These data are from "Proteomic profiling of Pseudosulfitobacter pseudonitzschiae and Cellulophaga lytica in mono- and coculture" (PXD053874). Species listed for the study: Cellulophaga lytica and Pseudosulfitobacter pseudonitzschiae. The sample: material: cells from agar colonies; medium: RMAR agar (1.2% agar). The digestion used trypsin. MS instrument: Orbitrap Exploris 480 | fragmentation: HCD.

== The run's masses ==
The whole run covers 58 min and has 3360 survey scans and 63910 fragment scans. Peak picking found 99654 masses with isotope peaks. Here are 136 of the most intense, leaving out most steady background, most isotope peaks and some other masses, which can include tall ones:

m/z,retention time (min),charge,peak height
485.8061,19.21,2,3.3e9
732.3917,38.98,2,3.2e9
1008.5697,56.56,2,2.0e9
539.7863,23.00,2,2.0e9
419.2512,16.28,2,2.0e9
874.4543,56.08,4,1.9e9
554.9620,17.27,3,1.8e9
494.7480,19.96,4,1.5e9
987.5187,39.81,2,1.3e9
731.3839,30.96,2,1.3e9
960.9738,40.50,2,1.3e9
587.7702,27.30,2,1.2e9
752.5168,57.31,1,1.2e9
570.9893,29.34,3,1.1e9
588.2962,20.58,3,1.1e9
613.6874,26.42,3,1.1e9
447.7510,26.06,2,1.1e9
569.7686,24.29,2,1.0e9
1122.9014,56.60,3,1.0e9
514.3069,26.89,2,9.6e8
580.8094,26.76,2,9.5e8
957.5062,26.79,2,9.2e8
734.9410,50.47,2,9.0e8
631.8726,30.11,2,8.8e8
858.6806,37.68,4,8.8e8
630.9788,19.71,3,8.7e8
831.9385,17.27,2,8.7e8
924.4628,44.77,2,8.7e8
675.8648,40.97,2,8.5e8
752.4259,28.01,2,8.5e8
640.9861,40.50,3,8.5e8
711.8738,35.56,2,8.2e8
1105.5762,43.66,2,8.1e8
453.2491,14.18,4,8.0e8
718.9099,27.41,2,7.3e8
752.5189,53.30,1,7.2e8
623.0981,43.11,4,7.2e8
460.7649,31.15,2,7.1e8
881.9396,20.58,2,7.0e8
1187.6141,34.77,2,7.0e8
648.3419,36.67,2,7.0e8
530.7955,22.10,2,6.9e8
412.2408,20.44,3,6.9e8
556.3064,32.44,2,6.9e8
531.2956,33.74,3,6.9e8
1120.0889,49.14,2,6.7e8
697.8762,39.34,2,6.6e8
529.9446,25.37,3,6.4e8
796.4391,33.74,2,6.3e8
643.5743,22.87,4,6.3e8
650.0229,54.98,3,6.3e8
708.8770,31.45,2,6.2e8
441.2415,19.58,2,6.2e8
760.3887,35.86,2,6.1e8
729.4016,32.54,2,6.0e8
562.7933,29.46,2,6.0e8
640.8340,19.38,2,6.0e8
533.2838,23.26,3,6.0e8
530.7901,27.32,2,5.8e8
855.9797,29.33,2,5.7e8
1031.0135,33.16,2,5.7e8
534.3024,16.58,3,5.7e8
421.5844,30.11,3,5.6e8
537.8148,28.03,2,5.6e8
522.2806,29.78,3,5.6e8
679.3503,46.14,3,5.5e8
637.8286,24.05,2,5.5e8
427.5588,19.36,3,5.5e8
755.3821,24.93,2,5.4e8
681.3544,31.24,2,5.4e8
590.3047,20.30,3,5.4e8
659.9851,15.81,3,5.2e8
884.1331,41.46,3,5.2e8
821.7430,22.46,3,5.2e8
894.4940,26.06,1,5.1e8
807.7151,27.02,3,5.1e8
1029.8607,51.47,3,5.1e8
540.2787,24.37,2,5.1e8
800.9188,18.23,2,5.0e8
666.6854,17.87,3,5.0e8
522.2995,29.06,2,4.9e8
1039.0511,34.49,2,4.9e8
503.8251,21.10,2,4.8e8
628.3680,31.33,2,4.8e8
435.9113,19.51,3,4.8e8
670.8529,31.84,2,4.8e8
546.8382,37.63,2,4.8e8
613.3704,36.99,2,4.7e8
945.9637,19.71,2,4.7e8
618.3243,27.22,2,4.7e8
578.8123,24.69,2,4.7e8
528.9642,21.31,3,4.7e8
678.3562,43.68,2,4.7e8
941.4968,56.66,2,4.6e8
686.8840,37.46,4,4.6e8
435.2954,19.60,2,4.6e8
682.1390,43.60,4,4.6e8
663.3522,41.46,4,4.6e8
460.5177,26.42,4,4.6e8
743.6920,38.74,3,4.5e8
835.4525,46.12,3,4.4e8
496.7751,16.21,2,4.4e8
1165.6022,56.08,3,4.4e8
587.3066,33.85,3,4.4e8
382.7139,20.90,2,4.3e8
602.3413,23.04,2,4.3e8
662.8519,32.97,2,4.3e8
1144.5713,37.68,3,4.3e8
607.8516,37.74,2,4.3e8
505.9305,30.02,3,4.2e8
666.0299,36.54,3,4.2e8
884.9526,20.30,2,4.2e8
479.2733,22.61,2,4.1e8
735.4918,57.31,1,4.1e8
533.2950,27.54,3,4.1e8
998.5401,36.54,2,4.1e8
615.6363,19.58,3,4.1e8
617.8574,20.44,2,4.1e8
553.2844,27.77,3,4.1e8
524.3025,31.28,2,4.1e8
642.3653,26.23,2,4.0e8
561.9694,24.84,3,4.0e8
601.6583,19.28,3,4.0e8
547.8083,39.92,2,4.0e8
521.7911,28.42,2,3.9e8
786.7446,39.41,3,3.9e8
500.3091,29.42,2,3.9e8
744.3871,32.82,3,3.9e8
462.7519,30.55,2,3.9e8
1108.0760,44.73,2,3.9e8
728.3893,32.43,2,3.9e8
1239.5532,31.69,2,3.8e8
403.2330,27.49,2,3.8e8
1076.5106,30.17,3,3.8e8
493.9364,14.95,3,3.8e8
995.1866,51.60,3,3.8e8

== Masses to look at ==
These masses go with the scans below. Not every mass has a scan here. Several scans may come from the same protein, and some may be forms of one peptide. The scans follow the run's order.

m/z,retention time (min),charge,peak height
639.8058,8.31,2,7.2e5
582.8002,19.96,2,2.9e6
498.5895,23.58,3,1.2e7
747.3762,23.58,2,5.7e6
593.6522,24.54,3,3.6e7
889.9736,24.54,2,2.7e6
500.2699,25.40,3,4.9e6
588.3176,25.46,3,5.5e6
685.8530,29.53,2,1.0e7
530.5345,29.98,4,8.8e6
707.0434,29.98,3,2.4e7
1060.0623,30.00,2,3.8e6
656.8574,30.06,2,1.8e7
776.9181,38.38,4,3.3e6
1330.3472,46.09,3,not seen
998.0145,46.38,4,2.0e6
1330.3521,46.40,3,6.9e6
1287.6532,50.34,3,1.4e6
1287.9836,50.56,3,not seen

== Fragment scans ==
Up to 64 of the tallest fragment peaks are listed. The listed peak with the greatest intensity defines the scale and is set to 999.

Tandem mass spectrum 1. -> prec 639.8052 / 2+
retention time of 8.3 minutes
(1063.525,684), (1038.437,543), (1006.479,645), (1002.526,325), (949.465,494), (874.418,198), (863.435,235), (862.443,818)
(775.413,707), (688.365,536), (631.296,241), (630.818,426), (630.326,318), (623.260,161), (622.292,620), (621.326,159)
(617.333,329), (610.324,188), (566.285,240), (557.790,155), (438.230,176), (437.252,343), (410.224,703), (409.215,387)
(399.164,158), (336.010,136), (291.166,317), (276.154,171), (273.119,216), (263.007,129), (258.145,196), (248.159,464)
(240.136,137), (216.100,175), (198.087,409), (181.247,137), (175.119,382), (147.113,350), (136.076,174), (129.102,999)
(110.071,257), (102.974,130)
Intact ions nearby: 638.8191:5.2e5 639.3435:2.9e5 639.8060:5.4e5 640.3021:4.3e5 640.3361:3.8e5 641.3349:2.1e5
Labelled peaks:
175.12  y1
617.33  y5
688.37  y6
775.41  y7
862.44  y8
949.47  y9
1006.48  y10
1063.53  y11
216.10  b3
273.12  b4
198.09  b3-18
399.16  b6-18
631.30  parent-17(2+)
Top hit: GSAGGSSSANTNIR (0.99)

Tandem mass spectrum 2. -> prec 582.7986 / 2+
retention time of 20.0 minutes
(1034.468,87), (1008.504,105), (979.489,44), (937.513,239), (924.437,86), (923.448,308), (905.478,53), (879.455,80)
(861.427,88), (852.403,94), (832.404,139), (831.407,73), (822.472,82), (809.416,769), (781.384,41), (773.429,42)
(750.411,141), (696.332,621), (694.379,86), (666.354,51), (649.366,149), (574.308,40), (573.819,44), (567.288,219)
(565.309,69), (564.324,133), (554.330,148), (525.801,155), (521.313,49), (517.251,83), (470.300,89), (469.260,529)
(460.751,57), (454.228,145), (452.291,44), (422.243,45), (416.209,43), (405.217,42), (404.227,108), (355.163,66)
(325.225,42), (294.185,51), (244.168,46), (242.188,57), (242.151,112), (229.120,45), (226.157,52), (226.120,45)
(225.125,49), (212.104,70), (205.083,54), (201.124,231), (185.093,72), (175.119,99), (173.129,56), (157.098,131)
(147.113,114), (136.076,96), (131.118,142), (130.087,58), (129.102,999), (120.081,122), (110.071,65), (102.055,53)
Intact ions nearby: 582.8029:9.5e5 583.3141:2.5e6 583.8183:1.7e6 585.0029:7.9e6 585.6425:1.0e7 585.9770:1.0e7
Labelled peaks:
147.11  y1
294.19  y2
422.24  y3
521.31  y4
649.37  y6
750.41  y7
879.46  y8
1008.50  y9
157.10  b2
130.09  y1-17
405.22  y3-17
129.10  a2
102.06  immonium E
120.08  immonium F
Top hit: GVEETGAVQFK (0.99)
Another precursor seems to contribute: DIKIEYGATR/2 at m/z 583.32, with y1 175.12, b2 229.12, y4 404.23, b4 470.30, y5 567.29, y6 696.33, y7 809.42, y8 937.51

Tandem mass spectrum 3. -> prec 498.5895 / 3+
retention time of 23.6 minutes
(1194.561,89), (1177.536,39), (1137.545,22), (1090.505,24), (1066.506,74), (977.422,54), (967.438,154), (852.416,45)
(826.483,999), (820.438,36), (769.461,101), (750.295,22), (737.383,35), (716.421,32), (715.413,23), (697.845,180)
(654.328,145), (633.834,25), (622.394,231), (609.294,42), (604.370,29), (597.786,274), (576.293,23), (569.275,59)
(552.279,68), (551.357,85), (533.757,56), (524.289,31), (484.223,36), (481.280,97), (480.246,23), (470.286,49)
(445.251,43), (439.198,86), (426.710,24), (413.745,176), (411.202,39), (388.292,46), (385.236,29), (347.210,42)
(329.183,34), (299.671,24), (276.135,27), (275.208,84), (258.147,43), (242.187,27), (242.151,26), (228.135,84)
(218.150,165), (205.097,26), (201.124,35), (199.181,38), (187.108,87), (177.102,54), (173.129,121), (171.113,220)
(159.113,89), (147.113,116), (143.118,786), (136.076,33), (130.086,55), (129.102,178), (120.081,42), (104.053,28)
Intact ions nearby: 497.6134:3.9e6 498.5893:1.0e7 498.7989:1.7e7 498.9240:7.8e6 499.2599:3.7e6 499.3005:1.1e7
Labelled peaks:
147.11  y1
218.15  y2
480.25  y4
609.29  y5
737.38  y6
852.42  y7
426.71  y7(2+)
967.44  y8
484.22  y8(2+)
1066.51  y9
533.76  y9(2+)
1137.55  y10
569.28  y10(2+)
1194.56  y11
597.79  y11(2+)
654.33  y12(2+)
697.85  y13(2+)
187.11  b2
129.10  y1-18
130.09  y1-17
201.12  y2-17
1177.54  y11-17
159.11  a2
242.15  int LGA
258.15  int SLG
329.18  int SLGA
120.08  immonium F
Top hit: VSLGAVDDKEFDAK (0.99)
Another precursor seems to contribute: GIGFAYIKK/2 at m/z 498.80, with b2 171.11, b3 228.14, y2 275.21, y3 388.29, y4 551.36, y5 622.39, y6 769.46, y7 826.48

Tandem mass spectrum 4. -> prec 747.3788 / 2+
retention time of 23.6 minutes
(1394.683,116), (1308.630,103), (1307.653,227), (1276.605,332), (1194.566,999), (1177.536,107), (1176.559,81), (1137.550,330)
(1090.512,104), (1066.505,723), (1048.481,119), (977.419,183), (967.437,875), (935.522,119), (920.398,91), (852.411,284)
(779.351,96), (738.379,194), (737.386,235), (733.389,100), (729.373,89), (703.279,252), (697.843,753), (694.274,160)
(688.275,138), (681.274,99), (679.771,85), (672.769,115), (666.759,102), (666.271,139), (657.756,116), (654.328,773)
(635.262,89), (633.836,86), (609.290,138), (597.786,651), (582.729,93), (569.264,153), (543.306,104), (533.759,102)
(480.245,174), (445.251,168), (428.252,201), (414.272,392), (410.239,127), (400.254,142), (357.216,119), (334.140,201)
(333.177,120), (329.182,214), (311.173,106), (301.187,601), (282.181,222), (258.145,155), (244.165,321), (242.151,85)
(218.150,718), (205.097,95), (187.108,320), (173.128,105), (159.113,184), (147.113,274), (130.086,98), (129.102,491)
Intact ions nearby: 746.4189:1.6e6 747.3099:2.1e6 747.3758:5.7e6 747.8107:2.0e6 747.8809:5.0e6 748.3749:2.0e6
Same neutral mass as scan 3, at another charge and at about the same time. Recurring here: that scan's y8, y9, y9(2+), y10, y11, y11(2+), y12(2+) and y13(2+).
Labelled peaks:
147.11  y1
218.15  y2
333.18  y3
480.25  y4
609.29  y5
737.39  y6
852.41  y7
967.44  y8
1066.51  y9
533.76  y9(2+)
1137.55  y10
1194.57  y11
597.79  y11(2+)
1307.65  y12
654.33  y12(2+)
1394.68  y13
697.84  y13(2+)
187.11  b2
357.22  b4
428.25  b5
1276.61  b12
129.10  y1-18
130.09  y1-17
1176.56  y11-18
1177.54  y11-17
282.18  b3-18
410.24  b5-18
159.11  a2
400.25  a5
738.38  parent-18(2+)
242.15  int LGA
258.15  int KE
329.18  int SLGA
334.14  int FDA
Top hit: VSLGAVDDKEFDAK (0.99)

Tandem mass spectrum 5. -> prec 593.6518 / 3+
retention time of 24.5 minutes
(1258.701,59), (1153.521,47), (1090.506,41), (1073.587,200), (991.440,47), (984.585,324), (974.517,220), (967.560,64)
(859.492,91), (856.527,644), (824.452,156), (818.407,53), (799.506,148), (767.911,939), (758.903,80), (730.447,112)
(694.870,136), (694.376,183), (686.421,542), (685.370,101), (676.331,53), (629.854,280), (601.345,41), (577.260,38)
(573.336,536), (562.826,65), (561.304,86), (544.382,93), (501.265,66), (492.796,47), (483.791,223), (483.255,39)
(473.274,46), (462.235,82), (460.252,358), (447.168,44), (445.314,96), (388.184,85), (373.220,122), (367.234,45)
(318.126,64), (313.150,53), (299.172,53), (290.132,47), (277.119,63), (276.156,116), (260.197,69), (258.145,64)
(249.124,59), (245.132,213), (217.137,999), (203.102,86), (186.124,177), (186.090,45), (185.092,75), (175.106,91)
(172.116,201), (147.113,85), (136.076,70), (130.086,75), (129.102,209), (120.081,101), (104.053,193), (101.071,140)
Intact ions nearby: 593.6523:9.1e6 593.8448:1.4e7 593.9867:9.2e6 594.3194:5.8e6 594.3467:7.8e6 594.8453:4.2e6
Labelled peaks:
147.11  y1
260.20  y2
445.31  y4
544.38  y5
730.45  y7
859.49  y8
974.52  y9
1073.59  y10
601.35  y11(2+)
1258.70  y12
629.85  y12(2+)
694.38  y13(2+)
767.91  y14(2+)
824.45  y15(2+)
245.13  b2
129.10  y1-18
130.09  y1-17
685.37  y13-18(2+)
758.90  y14-18(2+)
217.14  a2
186.12  int GK
249.12  int FE-28
277.12  int FE
462.24  int FEGK
104.05  immonium M
120.08  immonium F
Top hit: MIFEGKVDEGEVGKLK (0.99)
Another precursor seems to contribute: TTQGLILSPTR/2 at m/z 593.85, with b2 203.10, y3 373.22, b4 388.18, y4 460.25, b5 501.27, y5 573.34, y6 686.42, y7 799.51, y8 856.53, y9 984.59

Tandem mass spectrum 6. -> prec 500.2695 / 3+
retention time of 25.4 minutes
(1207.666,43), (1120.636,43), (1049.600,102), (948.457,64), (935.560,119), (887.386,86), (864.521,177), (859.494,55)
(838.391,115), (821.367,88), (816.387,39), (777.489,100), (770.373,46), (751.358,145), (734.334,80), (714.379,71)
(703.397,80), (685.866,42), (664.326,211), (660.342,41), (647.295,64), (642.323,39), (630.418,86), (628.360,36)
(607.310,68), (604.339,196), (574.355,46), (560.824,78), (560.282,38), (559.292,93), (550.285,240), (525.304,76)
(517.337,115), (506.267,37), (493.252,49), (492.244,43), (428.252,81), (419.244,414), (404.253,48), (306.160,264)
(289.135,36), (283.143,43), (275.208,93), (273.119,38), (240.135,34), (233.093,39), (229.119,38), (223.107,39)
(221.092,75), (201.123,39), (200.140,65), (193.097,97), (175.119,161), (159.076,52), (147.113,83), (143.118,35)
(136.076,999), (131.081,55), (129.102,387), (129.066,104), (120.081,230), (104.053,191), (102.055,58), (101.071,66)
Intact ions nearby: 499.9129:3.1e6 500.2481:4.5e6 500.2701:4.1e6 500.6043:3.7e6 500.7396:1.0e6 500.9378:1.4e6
Labelled peaks:
147.11  y1
275.21  y2
404.25  y3
517.34  y4
630.42  y5
777.49  y6
864.52  y7
935.56  y8
1049.60  y9
525.30  y9(2+)
1120.64  y10
560.82  y10(2+)
1207.67  y11
604.34  y11(2+)
685.87  y12(2+)
714.38  y13(2+)
129.07  b2
129.10  y1-18
101.07  a2
131.08  int SA-28
159.08  int SA
193.10  int GY-28
221.09  int GY
273.12  int SAN
102.06  immonium E
120.08  immonium F
136.08  immonium Y
Top hit: AGYSANASFILEKK (0.99)
Another precursor seems to contribute: AKIDMTSSNMLMR/3 at m/z 499.91, with y1 175.12, b2 200.14, y2 306.16, y3 419.24, b4 428.25, y4 550.29, b5 559.29, b6 660.34, y5 664.33, y6 751.36, y7 838.39

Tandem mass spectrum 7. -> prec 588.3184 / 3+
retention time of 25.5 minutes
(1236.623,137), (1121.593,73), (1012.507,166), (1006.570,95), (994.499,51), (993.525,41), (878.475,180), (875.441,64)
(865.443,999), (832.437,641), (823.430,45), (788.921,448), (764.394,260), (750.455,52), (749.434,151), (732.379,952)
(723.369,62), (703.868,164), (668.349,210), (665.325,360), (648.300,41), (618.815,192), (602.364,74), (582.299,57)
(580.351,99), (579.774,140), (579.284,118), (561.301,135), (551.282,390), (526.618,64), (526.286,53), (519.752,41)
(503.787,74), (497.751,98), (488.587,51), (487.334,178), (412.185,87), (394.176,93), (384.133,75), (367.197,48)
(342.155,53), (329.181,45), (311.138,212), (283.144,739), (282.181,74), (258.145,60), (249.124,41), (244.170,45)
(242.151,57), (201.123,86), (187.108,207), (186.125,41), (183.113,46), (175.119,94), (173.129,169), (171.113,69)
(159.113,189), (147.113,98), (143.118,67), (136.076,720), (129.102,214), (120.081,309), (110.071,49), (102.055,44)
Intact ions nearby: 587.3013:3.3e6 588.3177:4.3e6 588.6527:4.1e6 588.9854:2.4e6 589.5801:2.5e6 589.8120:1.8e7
Relative to scan 3, the neutral mass is about 269.19 Da heavier. Recurring here: that scan's b2. Shifted by that mass: that scan's y2 to 487.33 (y4 here), y4 to 749.43 (y6 here), y5 to 878.48 (y7 here), y6 to 1006.57 (y8 here), y7 to 1121.59 (y9 here).
Labelled peaks:
175.12  y1
487.33  y4
244.17  y4(2+)
602.36  y5
749.43  y6
878.48  y7
1006.57  y8
503.79  y8(2+)
1121.59  y9
561.30  y9(2+)
1236.62  y10
618.82  y10(2+)
668.35  y11(2+)
703.87  y12(2+)
732.38  y13(2+)
488.59  y13(3+)
788.92  y14(2+)
526.29  y14(3+)
832.44  y15(2+)
187.11  b2
723.37  y13-18(2+)
823.43  y15-18(2+)
282.18  b3-18
665.33  b13-18(2+)
159.11  a2
143.12  int LG-28
171.11  int LG
173.13  int SL-28
183.11  int SL-18
201.12  int SL
242.15  int LGA
258.15  int KE
329.18  int SLGA
102.06  immonium E
120.08  immonium F
526.62  y14(3+) 13C
Top hit: VSLGAVDDKEFDAKLR (0.99)

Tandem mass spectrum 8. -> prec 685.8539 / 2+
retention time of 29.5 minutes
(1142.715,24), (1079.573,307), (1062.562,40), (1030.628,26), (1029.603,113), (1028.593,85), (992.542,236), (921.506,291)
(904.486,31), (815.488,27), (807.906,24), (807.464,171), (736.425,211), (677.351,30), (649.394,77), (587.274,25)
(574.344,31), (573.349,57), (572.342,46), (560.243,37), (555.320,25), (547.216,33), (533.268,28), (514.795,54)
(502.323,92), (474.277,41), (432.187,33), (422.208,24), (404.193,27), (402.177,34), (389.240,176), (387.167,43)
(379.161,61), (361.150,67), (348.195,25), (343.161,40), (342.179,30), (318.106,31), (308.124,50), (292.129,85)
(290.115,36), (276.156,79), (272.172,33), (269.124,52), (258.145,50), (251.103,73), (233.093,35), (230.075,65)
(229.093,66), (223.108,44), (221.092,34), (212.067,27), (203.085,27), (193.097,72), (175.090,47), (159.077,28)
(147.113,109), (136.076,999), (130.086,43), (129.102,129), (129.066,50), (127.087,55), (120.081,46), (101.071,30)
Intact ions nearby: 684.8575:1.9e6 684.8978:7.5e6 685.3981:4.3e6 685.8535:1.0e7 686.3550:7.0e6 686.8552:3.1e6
Against scan 6, the neutral mass is about 128.09 Da lighter. Shared peaks include that scan's b2 and y1. Moved by the same mass: that scan's y3 to 276.16 (y2 here), y4 to 389.24 (y3 here), y5 to 502.32 (y4 here), y6 to 649.39 (y5 here), y7 to 736.43 (y6 here).
Labelled peaks:
147.11  y1
276.16  y2
389.24  y3
502.32  y4
649.39  y5
736.43  y6
807.46  y7
921.51  y8
992.54  y9
1079.57  y10
129.07  b2
292.13  b3
379.16  b4
129.10  y1-18
130.09  y1-17
258.15  y2-18
904.49  y8-17
361.15  b4-18
432.19  b5-18
547.22  b6-17
101.07  a2
159.08  int SA
193.10  int GY-28
221.09  int GY
223.11  int YS-28
233.09  int YS-18
251.10  int YS
290.12  int GYS-18
308.12  int GYS
348.20  int SFI
120.08  immonium F
136.08  immonium Y
Top hit: AGYSANASFILEK (0.99)

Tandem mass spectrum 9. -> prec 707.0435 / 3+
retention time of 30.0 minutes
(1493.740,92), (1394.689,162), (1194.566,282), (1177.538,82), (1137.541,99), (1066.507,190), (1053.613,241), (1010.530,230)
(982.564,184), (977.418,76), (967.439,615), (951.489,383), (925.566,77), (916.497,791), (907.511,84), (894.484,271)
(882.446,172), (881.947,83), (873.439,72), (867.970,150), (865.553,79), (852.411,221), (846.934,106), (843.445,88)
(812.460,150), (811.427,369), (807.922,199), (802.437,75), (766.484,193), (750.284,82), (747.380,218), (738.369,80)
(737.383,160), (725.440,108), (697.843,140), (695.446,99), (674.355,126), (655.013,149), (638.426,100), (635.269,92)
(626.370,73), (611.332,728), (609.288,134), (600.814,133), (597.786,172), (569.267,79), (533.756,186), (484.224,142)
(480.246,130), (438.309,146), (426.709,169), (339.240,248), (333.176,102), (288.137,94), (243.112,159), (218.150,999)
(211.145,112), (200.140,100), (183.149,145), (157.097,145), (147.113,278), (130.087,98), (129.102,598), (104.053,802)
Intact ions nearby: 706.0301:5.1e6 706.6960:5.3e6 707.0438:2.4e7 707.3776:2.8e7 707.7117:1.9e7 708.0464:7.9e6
Against scan 3, this peptide measures about 625.36 Da heavier. Recurring here: that scan's y8, y8(2+), y9, y9(2+), y10, y11, y11(2+) and y13(2+).
Labelled peaks:
147.11  y1
218.15  y2
333.18  y3
480.25  y4
609.29  y5
737.38  y6
852.41  y7
426.71  y7(2+)
967.44  y8
484.22  y8(2+)
1066.51  y9
533.76  y9(2+)
1137.54  y10
1194.57  y11
597.79  y11(2+)
1394.69  y13
697.84  y13(2+)
1493.74  y14
747.38  y14(2+)
811.43  y15(2+)
867.97  y16(2+)
916.50  y17(2+)
611.33  y17(3+)
655.01  y18(3+)
1010.53  y19(2+)
157.10  b2
288.14  b3
626.37  b6
725.44  b7
1053.61  b11
951.49  b18(2+)
130.09  y1-17
200.14  y2-18
1177.54  y11-17
738.37  y14-18(2+)
129.10  a2
183.15  int PL-28
211.15  int PL
339.24  int PLK
438.31  int PLKV
638.43  int PLKVSL
104.05  immonium M
Top hit: VGMPLKVSLGAVDDKEFDAK (0.99)

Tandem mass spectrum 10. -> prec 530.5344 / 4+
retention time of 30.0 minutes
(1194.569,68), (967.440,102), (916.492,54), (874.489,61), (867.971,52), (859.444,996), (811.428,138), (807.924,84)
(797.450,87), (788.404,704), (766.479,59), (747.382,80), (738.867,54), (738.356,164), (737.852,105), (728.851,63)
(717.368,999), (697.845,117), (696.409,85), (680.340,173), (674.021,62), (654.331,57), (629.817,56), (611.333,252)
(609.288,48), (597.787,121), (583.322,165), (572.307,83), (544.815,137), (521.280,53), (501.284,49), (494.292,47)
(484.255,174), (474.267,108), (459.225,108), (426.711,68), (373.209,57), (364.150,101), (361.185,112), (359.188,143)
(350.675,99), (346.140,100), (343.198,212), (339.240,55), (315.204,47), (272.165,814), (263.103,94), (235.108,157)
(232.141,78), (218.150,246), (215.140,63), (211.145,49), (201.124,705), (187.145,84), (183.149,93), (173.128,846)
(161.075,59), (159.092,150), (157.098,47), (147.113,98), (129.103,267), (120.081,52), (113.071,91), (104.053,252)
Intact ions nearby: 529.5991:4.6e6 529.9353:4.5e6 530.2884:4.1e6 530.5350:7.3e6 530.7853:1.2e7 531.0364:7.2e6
Same neutral mass as scan 9, at another charge and at about the same time. The peaks in common include scan 9's y11, y11(2+), y13(2+), y14(2+), y15(2+), y16(2+), y17(2+) and y17(3+).
Labelled peaks:
147.11  y1
218.15  y2
609.29  y5
426.71  y7(2+)
967.44  y8
1194.57  y11
597.79  y11(2+)
654.33  y12(2+)
697.85  y13(2+)
747.38  y14(2+)
811.43  y15(2+)
867.97  y16(2+)
916.49  y17(2+)
611.33  y17(3+)
674.02  y19(3+)
157.10  b2
201.12  y2-17
738.87  y14-17(2+)
129.10  a2
315.20  int KVS
339.24  int PLK
104.05  immonium M
120.08  immonium F
Top hit: VGMPLKVSLGAVDDKEFDAK (0.99)
Another precursor seems to contribute: SLAAWGIEGR/2 at m/z 530.28, with y2 232.14, b4 343.20, y3 361.19, y4 474.27, y6 717.37, y7 788.40, y8 859.44

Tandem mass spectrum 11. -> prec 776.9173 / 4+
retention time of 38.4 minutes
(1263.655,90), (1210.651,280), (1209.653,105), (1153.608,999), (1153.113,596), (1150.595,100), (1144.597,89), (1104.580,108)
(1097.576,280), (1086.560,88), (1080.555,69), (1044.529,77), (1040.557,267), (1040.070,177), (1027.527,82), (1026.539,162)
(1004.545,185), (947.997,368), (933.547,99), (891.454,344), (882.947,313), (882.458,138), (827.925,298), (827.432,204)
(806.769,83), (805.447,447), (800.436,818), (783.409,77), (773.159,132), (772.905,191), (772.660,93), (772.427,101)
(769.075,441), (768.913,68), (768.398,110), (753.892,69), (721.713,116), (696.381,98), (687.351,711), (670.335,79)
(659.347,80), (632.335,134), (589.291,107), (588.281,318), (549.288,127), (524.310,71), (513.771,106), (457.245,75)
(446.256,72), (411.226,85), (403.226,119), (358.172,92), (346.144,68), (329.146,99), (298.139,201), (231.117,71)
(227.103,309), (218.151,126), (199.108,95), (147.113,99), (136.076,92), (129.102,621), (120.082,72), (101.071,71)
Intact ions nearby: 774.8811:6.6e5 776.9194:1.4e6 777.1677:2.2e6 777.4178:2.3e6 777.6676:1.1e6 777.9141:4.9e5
Labelled peaks:
147.11  y1
218.15  y2
446.26  y4
805.45  y7
403.23  y7(2+)
933.55  y8
1263.66  y11
632.34  y11(2+)
696.38  y12(2+)
753.89  y13(2+)
827.43  y14(2+)
891.45  y15(2+)
948.00  y16(2+)
1004.55  y17(2+)
1040.07  y18(2+)
1104.58  y19(2+)
1153.11  y20(2+)
769.08  y20(3+)
1209.65  y21(2+)
806.77  y21(3+)
358.17  b3
457.25  b4
588.28  b5
687.35  b6
800.44  b7
1026.54  b9
513.77  b9(2+)
1097.58  b10
549.29  b10(2+)
1210.65  b11
1086.56  b19(2+)
1150.60  b20(2+)
129.10  y1-18
882.46  y15-18(2+)
882.95  y15-17(2+)
1144.60  y20-17(2+)
670.34  b6-17
783.41  b7-17
1080.56  b10-17
772.66  parent-17(4+)
199.11  int PE-28
227.10  int PE
231.12  int VM
298.14  int PEA
329.15  int NDV
346.14  int DVM
411.23  int LPEA
524.31  int PEALL
101.07  immonium Q
120.08  immonium F
136.08  immonium Y
772.91  parent-17(4+) 13C
773.16  parent-17(4+) 13C2
1153.61  y20(2+) 13C
Top hit: KNDVMVLPEALLQFDKNTDKPYVEVAK (0.99)

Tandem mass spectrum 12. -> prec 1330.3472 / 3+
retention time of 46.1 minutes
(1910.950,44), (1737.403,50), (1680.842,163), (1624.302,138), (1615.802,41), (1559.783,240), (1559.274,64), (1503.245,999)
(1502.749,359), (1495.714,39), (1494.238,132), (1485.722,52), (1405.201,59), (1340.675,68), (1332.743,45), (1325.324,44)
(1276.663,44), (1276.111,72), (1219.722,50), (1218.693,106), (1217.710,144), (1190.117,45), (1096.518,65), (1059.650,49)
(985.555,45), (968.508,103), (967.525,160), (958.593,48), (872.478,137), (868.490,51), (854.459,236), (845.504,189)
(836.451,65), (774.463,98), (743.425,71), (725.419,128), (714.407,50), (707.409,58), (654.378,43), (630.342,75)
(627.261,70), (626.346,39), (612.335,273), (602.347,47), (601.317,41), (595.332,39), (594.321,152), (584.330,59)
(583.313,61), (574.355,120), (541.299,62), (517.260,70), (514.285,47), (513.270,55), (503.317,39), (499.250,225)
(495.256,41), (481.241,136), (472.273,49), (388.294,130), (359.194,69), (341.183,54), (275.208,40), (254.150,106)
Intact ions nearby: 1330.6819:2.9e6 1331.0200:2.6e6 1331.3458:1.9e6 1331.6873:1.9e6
Labelled peaks:
275.21  y2
388.29  y3
503.32  y4
574.36  y5
774.46  y7
845.50  y8
958.59  y9
1059.65  y10
1217.71  y12
1332.74  y13
854.46  y16(2+)
1502.75  y28(2+)
1559.27  y29(2+)
359.19  b4
517.26  b6
630.34  b7
743.43  b8
872.48  b9
985.56  b10
1494.24  y28-17(2+)
254.15  b3-18
341.18  b4-18
499.25  b6-18
612.34  b7-18
725.42  b8-18
602.35  a7
627.26  int PVEEGD
1503.25  y28(2+) 13C
Top hit: ATVSGTILEIPVEEGDQVIESNNFNDGTTIASIADLKK (0.90)

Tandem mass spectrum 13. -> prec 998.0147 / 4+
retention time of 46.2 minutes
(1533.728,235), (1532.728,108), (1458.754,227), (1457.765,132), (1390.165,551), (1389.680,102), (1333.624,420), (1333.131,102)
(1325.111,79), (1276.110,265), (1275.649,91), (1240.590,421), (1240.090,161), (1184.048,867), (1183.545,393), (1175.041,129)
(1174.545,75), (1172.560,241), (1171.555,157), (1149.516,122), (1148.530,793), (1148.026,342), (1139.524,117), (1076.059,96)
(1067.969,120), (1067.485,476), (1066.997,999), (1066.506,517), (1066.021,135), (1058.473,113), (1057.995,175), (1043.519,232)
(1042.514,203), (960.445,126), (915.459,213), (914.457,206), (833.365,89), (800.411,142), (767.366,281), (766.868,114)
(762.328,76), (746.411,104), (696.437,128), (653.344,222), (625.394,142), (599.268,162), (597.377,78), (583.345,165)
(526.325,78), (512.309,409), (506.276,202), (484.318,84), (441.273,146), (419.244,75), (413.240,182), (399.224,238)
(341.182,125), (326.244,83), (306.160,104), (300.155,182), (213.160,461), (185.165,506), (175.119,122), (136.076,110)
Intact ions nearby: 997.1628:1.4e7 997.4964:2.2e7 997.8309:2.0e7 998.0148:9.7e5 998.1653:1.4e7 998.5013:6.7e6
Labelled peaks:
1076.06  y20(2+)
1275.65  y24(2+)
341.18  b4-18
Top hit: ATVSGTILEIPVEEGDQVIESNNFNDGTTIASIADLKK (0.60)
Another precursor seems to contribute: VILDAIAYPDKEEPTYEQNFFSLMR/3 at m/z 997.16, with y1 175.12, b2 213.16, y2 306.16, b3 326.24, y3 419.24, b4 441.27, y4 506.28, b5 512.31, b6 625.39, y5 653.34, y6 800.41, y7 914.46, y8 1042.51, y9 1171.56, y12 1532.73

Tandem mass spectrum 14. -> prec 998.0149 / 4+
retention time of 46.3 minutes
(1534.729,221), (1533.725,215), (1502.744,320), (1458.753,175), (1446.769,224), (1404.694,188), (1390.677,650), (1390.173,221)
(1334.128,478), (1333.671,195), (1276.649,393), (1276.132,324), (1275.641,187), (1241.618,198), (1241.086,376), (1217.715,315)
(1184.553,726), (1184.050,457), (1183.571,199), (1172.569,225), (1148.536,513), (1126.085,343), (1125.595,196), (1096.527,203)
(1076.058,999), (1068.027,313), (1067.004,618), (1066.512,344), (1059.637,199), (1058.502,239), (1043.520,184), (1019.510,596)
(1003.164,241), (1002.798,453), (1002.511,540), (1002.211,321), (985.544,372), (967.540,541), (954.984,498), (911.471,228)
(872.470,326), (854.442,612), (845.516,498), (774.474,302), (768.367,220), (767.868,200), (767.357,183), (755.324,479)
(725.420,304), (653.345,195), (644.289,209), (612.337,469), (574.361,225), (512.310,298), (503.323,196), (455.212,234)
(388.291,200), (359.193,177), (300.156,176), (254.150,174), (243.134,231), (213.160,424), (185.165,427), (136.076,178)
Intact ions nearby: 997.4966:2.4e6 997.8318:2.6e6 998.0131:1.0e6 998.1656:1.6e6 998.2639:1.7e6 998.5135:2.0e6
The same neutral mass as scan 12, at another charge and at about the same time. The peaks in common include that scan's y4, y5, y7, y8, y10, y12, y16(2+) and y28(2+).
Labelled peaks:
388.29  y3
503.32  y4
574.36  y5
774.47  y7
845.52  y8
1059.64  y10
1217.72  y12
1446.77  y14
854.44  y16(2+)
911.47  y17(2+)
954.98  y18(2+)
1019.51  y19(2+)
1076.06  y20(2+)
1125.60  y21(2+)
1275.64  y24(2+)
1404.69  y26(2+)
1502.74  y28(2+)
359.19  b4
872.47  b9
985.54  b10
254.15  b3-18
612.34  b7-18
725.42  b8-18
967.54  b10-18
300.16  int IAD
455.21  int PVEE
1276.13  y24(2+) 13C
Top hit: ATVSGTILEIPVEEGDQVIESNNFNDGTTIASIADLKK (0.99)

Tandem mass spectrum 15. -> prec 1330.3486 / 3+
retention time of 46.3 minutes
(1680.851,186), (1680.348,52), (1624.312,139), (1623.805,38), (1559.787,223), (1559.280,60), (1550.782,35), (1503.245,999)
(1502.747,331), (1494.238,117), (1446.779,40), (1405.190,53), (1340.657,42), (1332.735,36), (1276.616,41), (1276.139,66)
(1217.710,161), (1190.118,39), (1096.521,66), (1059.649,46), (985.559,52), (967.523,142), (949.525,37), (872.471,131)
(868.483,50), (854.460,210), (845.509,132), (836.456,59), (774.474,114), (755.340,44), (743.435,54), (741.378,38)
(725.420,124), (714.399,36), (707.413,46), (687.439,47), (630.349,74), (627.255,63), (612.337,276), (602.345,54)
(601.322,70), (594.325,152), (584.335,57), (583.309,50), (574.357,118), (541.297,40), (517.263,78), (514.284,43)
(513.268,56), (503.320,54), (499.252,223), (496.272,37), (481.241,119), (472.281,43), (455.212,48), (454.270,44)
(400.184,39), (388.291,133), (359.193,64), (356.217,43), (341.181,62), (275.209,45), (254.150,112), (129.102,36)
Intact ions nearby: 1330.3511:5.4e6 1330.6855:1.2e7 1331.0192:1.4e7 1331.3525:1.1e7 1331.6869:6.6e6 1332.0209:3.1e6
The same precursor as scan 12 and at about the same time. Recurring here: scan 12's y7, y8, y10, y12, y13, y16(2+), y28(2+) and y29(2+).
Labelled peaks:
275.21  y2
388.29  y3
503.32  y4
574.36  y5
687.44  y6
774.47  y7
845.51  y8
1059.65  y10
1217.71  y12
1332.74  y13
1446.78  y14
854.46  y16(2+)
1502.75  y28(2+)
1559.28  y29(2+)
1623.81  y30(2+)
1680.35  y31(2+)
359.19  b4
517.26  b6
630.35  b7
743.44  b8
872.47  b9
985.56  b10
129.10  y1-18
1494.24  y28-17(2+)
1550.78  y29-17(2+)
254.15  b3-18
341.18  b4-18
499.25  b6-18
612.34  b7-18
725.42  b8-18
356.22  int ILE
400.18  int GDQV
455.21  int PVEE
1503.25  y28(2+) 13C
1624.31  y30(2+) 13C
1680.85  y31(2+) 13C
Top hit: ATVSGTILEIPVEEGDQVIESNNFNDGTTIASIADLKK (0.90)

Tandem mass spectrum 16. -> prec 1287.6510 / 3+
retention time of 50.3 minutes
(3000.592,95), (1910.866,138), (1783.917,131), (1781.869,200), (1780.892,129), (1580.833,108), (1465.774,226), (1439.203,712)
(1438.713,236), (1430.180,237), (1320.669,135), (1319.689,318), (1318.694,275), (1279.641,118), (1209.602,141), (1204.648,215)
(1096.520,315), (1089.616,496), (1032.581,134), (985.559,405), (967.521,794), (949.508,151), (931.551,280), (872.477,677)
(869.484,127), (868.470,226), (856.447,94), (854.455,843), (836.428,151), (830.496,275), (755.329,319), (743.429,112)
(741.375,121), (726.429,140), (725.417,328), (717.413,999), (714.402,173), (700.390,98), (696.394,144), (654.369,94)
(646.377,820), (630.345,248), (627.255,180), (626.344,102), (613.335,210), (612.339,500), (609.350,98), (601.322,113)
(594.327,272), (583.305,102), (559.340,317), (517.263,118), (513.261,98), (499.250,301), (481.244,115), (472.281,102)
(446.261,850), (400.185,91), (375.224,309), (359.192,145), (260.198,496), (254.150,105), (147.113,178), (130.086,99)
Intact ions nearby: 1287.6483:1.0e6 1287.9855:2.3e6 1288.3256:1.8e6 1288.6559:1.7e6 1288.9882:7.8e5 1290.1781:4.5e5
Relative to scan 12, the neutral mass is about 128.09 Da lighter. Shared peaks include scan 12's b4, b6, b7, b8, b9 and b10. Shifted by that mass: that scan's y3 to 260.20 (y2 here), y4 to 375.22 (y3 here), y5 to 446.26 (y4 here), y7 to 646.38 (y6 here), y8 to 717.41 (y7 here).
Labelled peaks:
147.11  y1
260.20  y2
375.22  y3
446.26  y4
559.34  y5
646.38  y6
717.41  y7
830.50  y8
931.55  y9
1032.58  y10
1089.62  y11
1204.65  y12
1318.69  y13
1465.77  y14
1780.89  y17
1438.71  y27(2+)
359.19  b4
517.26  b6
630.35  b7
743.43  b8
872.48  b9
985.56  b10
130.09  y1-17
700.39  y7-17
1430.18  y27-17(2+)
254.15  b3-18
499.25  b6-18
612.34  b7-18
725.42  b8-18
854.46  b9-18
400.19  int GDQV
1319.69  y13 13C
1439.20  y27(2+) 13C
Top hit: ATVSGTILEIPVEEGDQVIESNNFNDGTTIASIADLK (0.99)

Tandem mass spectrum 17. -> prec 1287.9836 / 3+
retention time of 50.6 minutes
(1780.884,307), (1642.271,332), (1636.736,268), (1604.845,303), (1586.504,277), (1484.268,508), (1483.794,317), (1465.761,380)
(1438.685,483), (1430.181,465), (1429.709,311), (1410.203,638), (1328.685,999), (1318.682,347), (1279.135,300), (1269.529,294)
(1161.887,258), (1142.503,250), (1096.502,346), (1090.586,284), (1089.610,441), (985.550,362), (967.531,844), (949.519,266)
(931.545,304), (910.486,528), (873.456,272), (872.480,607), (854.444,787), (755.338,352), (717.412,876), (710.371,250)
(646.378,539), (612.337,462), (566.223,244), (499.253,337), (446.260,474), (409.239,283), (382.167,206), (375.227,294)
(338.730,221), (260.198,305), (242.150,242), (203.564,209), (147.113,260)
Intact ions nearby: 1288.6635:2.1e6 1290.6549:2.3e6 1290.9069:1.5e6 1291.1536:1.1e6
Labelled peaks:
147.11  y1
260.20  y2
375.23  y3
446.26  y4
646.38  y6
717.41  y7
931.55  y9
1089.61  y11
1318.68  y13
1465.76  y14
1780.88  y17
1438.69  y27(2+)
872.48  b9
985.55  b10
1429.71  y27-18(2+)
1430.18  y27-17(2+)
499.25  b6-18
612.34  b7-18
967.53  b10-18
Top hit: ATVSGTILEIPVEEGDQVIESNNFNDGTTIASIADLK selected as M+1 (0.85)

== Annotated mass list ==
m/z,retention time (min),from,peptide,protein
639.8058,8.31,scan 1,GSAGGSSSANTNIR,"Efflux transporter, RND family, MFP subunit (F0RCL9)"
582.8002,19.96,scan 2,GVEETGAVQFK,"Efflux transporter, RND family, MFP subunit (F0RCL9)"
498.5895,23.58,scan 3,VSLGAVDDKEFDAK,"Efflux transporter, RND family, MFP subunit (F0RCL9)"
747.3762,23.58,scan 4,VSLGAVDDKEFDAK,"Efflux transporter, RND family, MFP subunit (F0RCL9)"
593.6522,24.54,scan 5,MIFEGKVDEGEVGKLK,"Efflux transporter, RND family, MFP subunit (F0RCL9)"
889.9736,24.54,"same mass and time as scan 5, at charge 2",MIFEGKVDEGEVGKLK,"Efflux transporter, RND family, MFP subunit (F0RCL9)"
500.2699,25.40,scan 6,AGYSANASFILEKK,"Efflux transporter, RND family, MFP subunit (F0RCL9)"
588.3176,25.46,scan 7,VSLGAVDDKEFDAKLR,"Efflux transporter, RND family, MFP subunit (F0RCL9)"
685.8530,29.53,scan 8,AGYSANASFILEK,"Efflux transporter, RND family, MFP subunit (F0RCL9)"
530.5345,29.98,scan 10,VGMPLKVSLGAVDDKEFDAK,"Efflux transporter, RND family, MFP subunit (F0RCL9)"
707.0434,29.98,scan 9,VGMPLKVSLGAVDDKEFDAK,"Efflux transporter, RND family, MFP subunit (F0RCL9)"
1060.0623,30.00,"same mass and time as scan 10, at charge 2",VGMPLKVSLGAVDDKEFDAK,"Efflux transporter, RND family, MFP subunit (F0RCL9)"
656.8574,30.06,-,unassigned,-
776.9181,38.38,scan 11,KNDVMVLPEALLQFDKNTDKPYVEVAK,"Efflux transporter, RND family, MFP subunit (F0RCL9)"
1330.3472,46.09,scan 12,ATVSGTILEIPVEEGDQVIESNNFNDGTTIASIADLKK,"Efflux transporter, RND family, MFP subunit (F0RCL9)"
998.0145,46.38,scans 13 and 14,ATVSGTILEIPVEEGDQVIESNNFNDGTTIASIADLKK,"Efflux transporter, RND family, MFP subunit (F0RCL9)"
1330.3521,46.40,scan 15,ATVSGTILEIPVEEGDQVIESNNFNDGTTIASIADLKK,"Efflux transporter, RND family, MFP subunit (F0RCL9)"
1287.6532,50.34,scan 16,ATVSGTILEIPVEEGDQVIESNNFNDGTTIASIADLK,"Efflux transporter, RND family, MFP subunit (F0RCL9)"
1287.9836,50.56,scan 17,ATVSGTILEIPVEEGDQVIESNNFNDGTTIASIADLK selected as M+1,"Efflux transporter, RND family, MFP subunit (F0RCL9)"

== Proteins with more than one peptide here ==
- Scans 1, 2, 3, 4, 5, 6, 7, 8, 9, 10, 11, 12, 14, 15, 16 and 17: 11 peptides of Efflux transporter, RND family, MFP subunit (Celly_1893, F0RCL9). These scans cover residues 165-254, 260-270 and 285-324 of its 378 residues. Scan 13 may belong here too.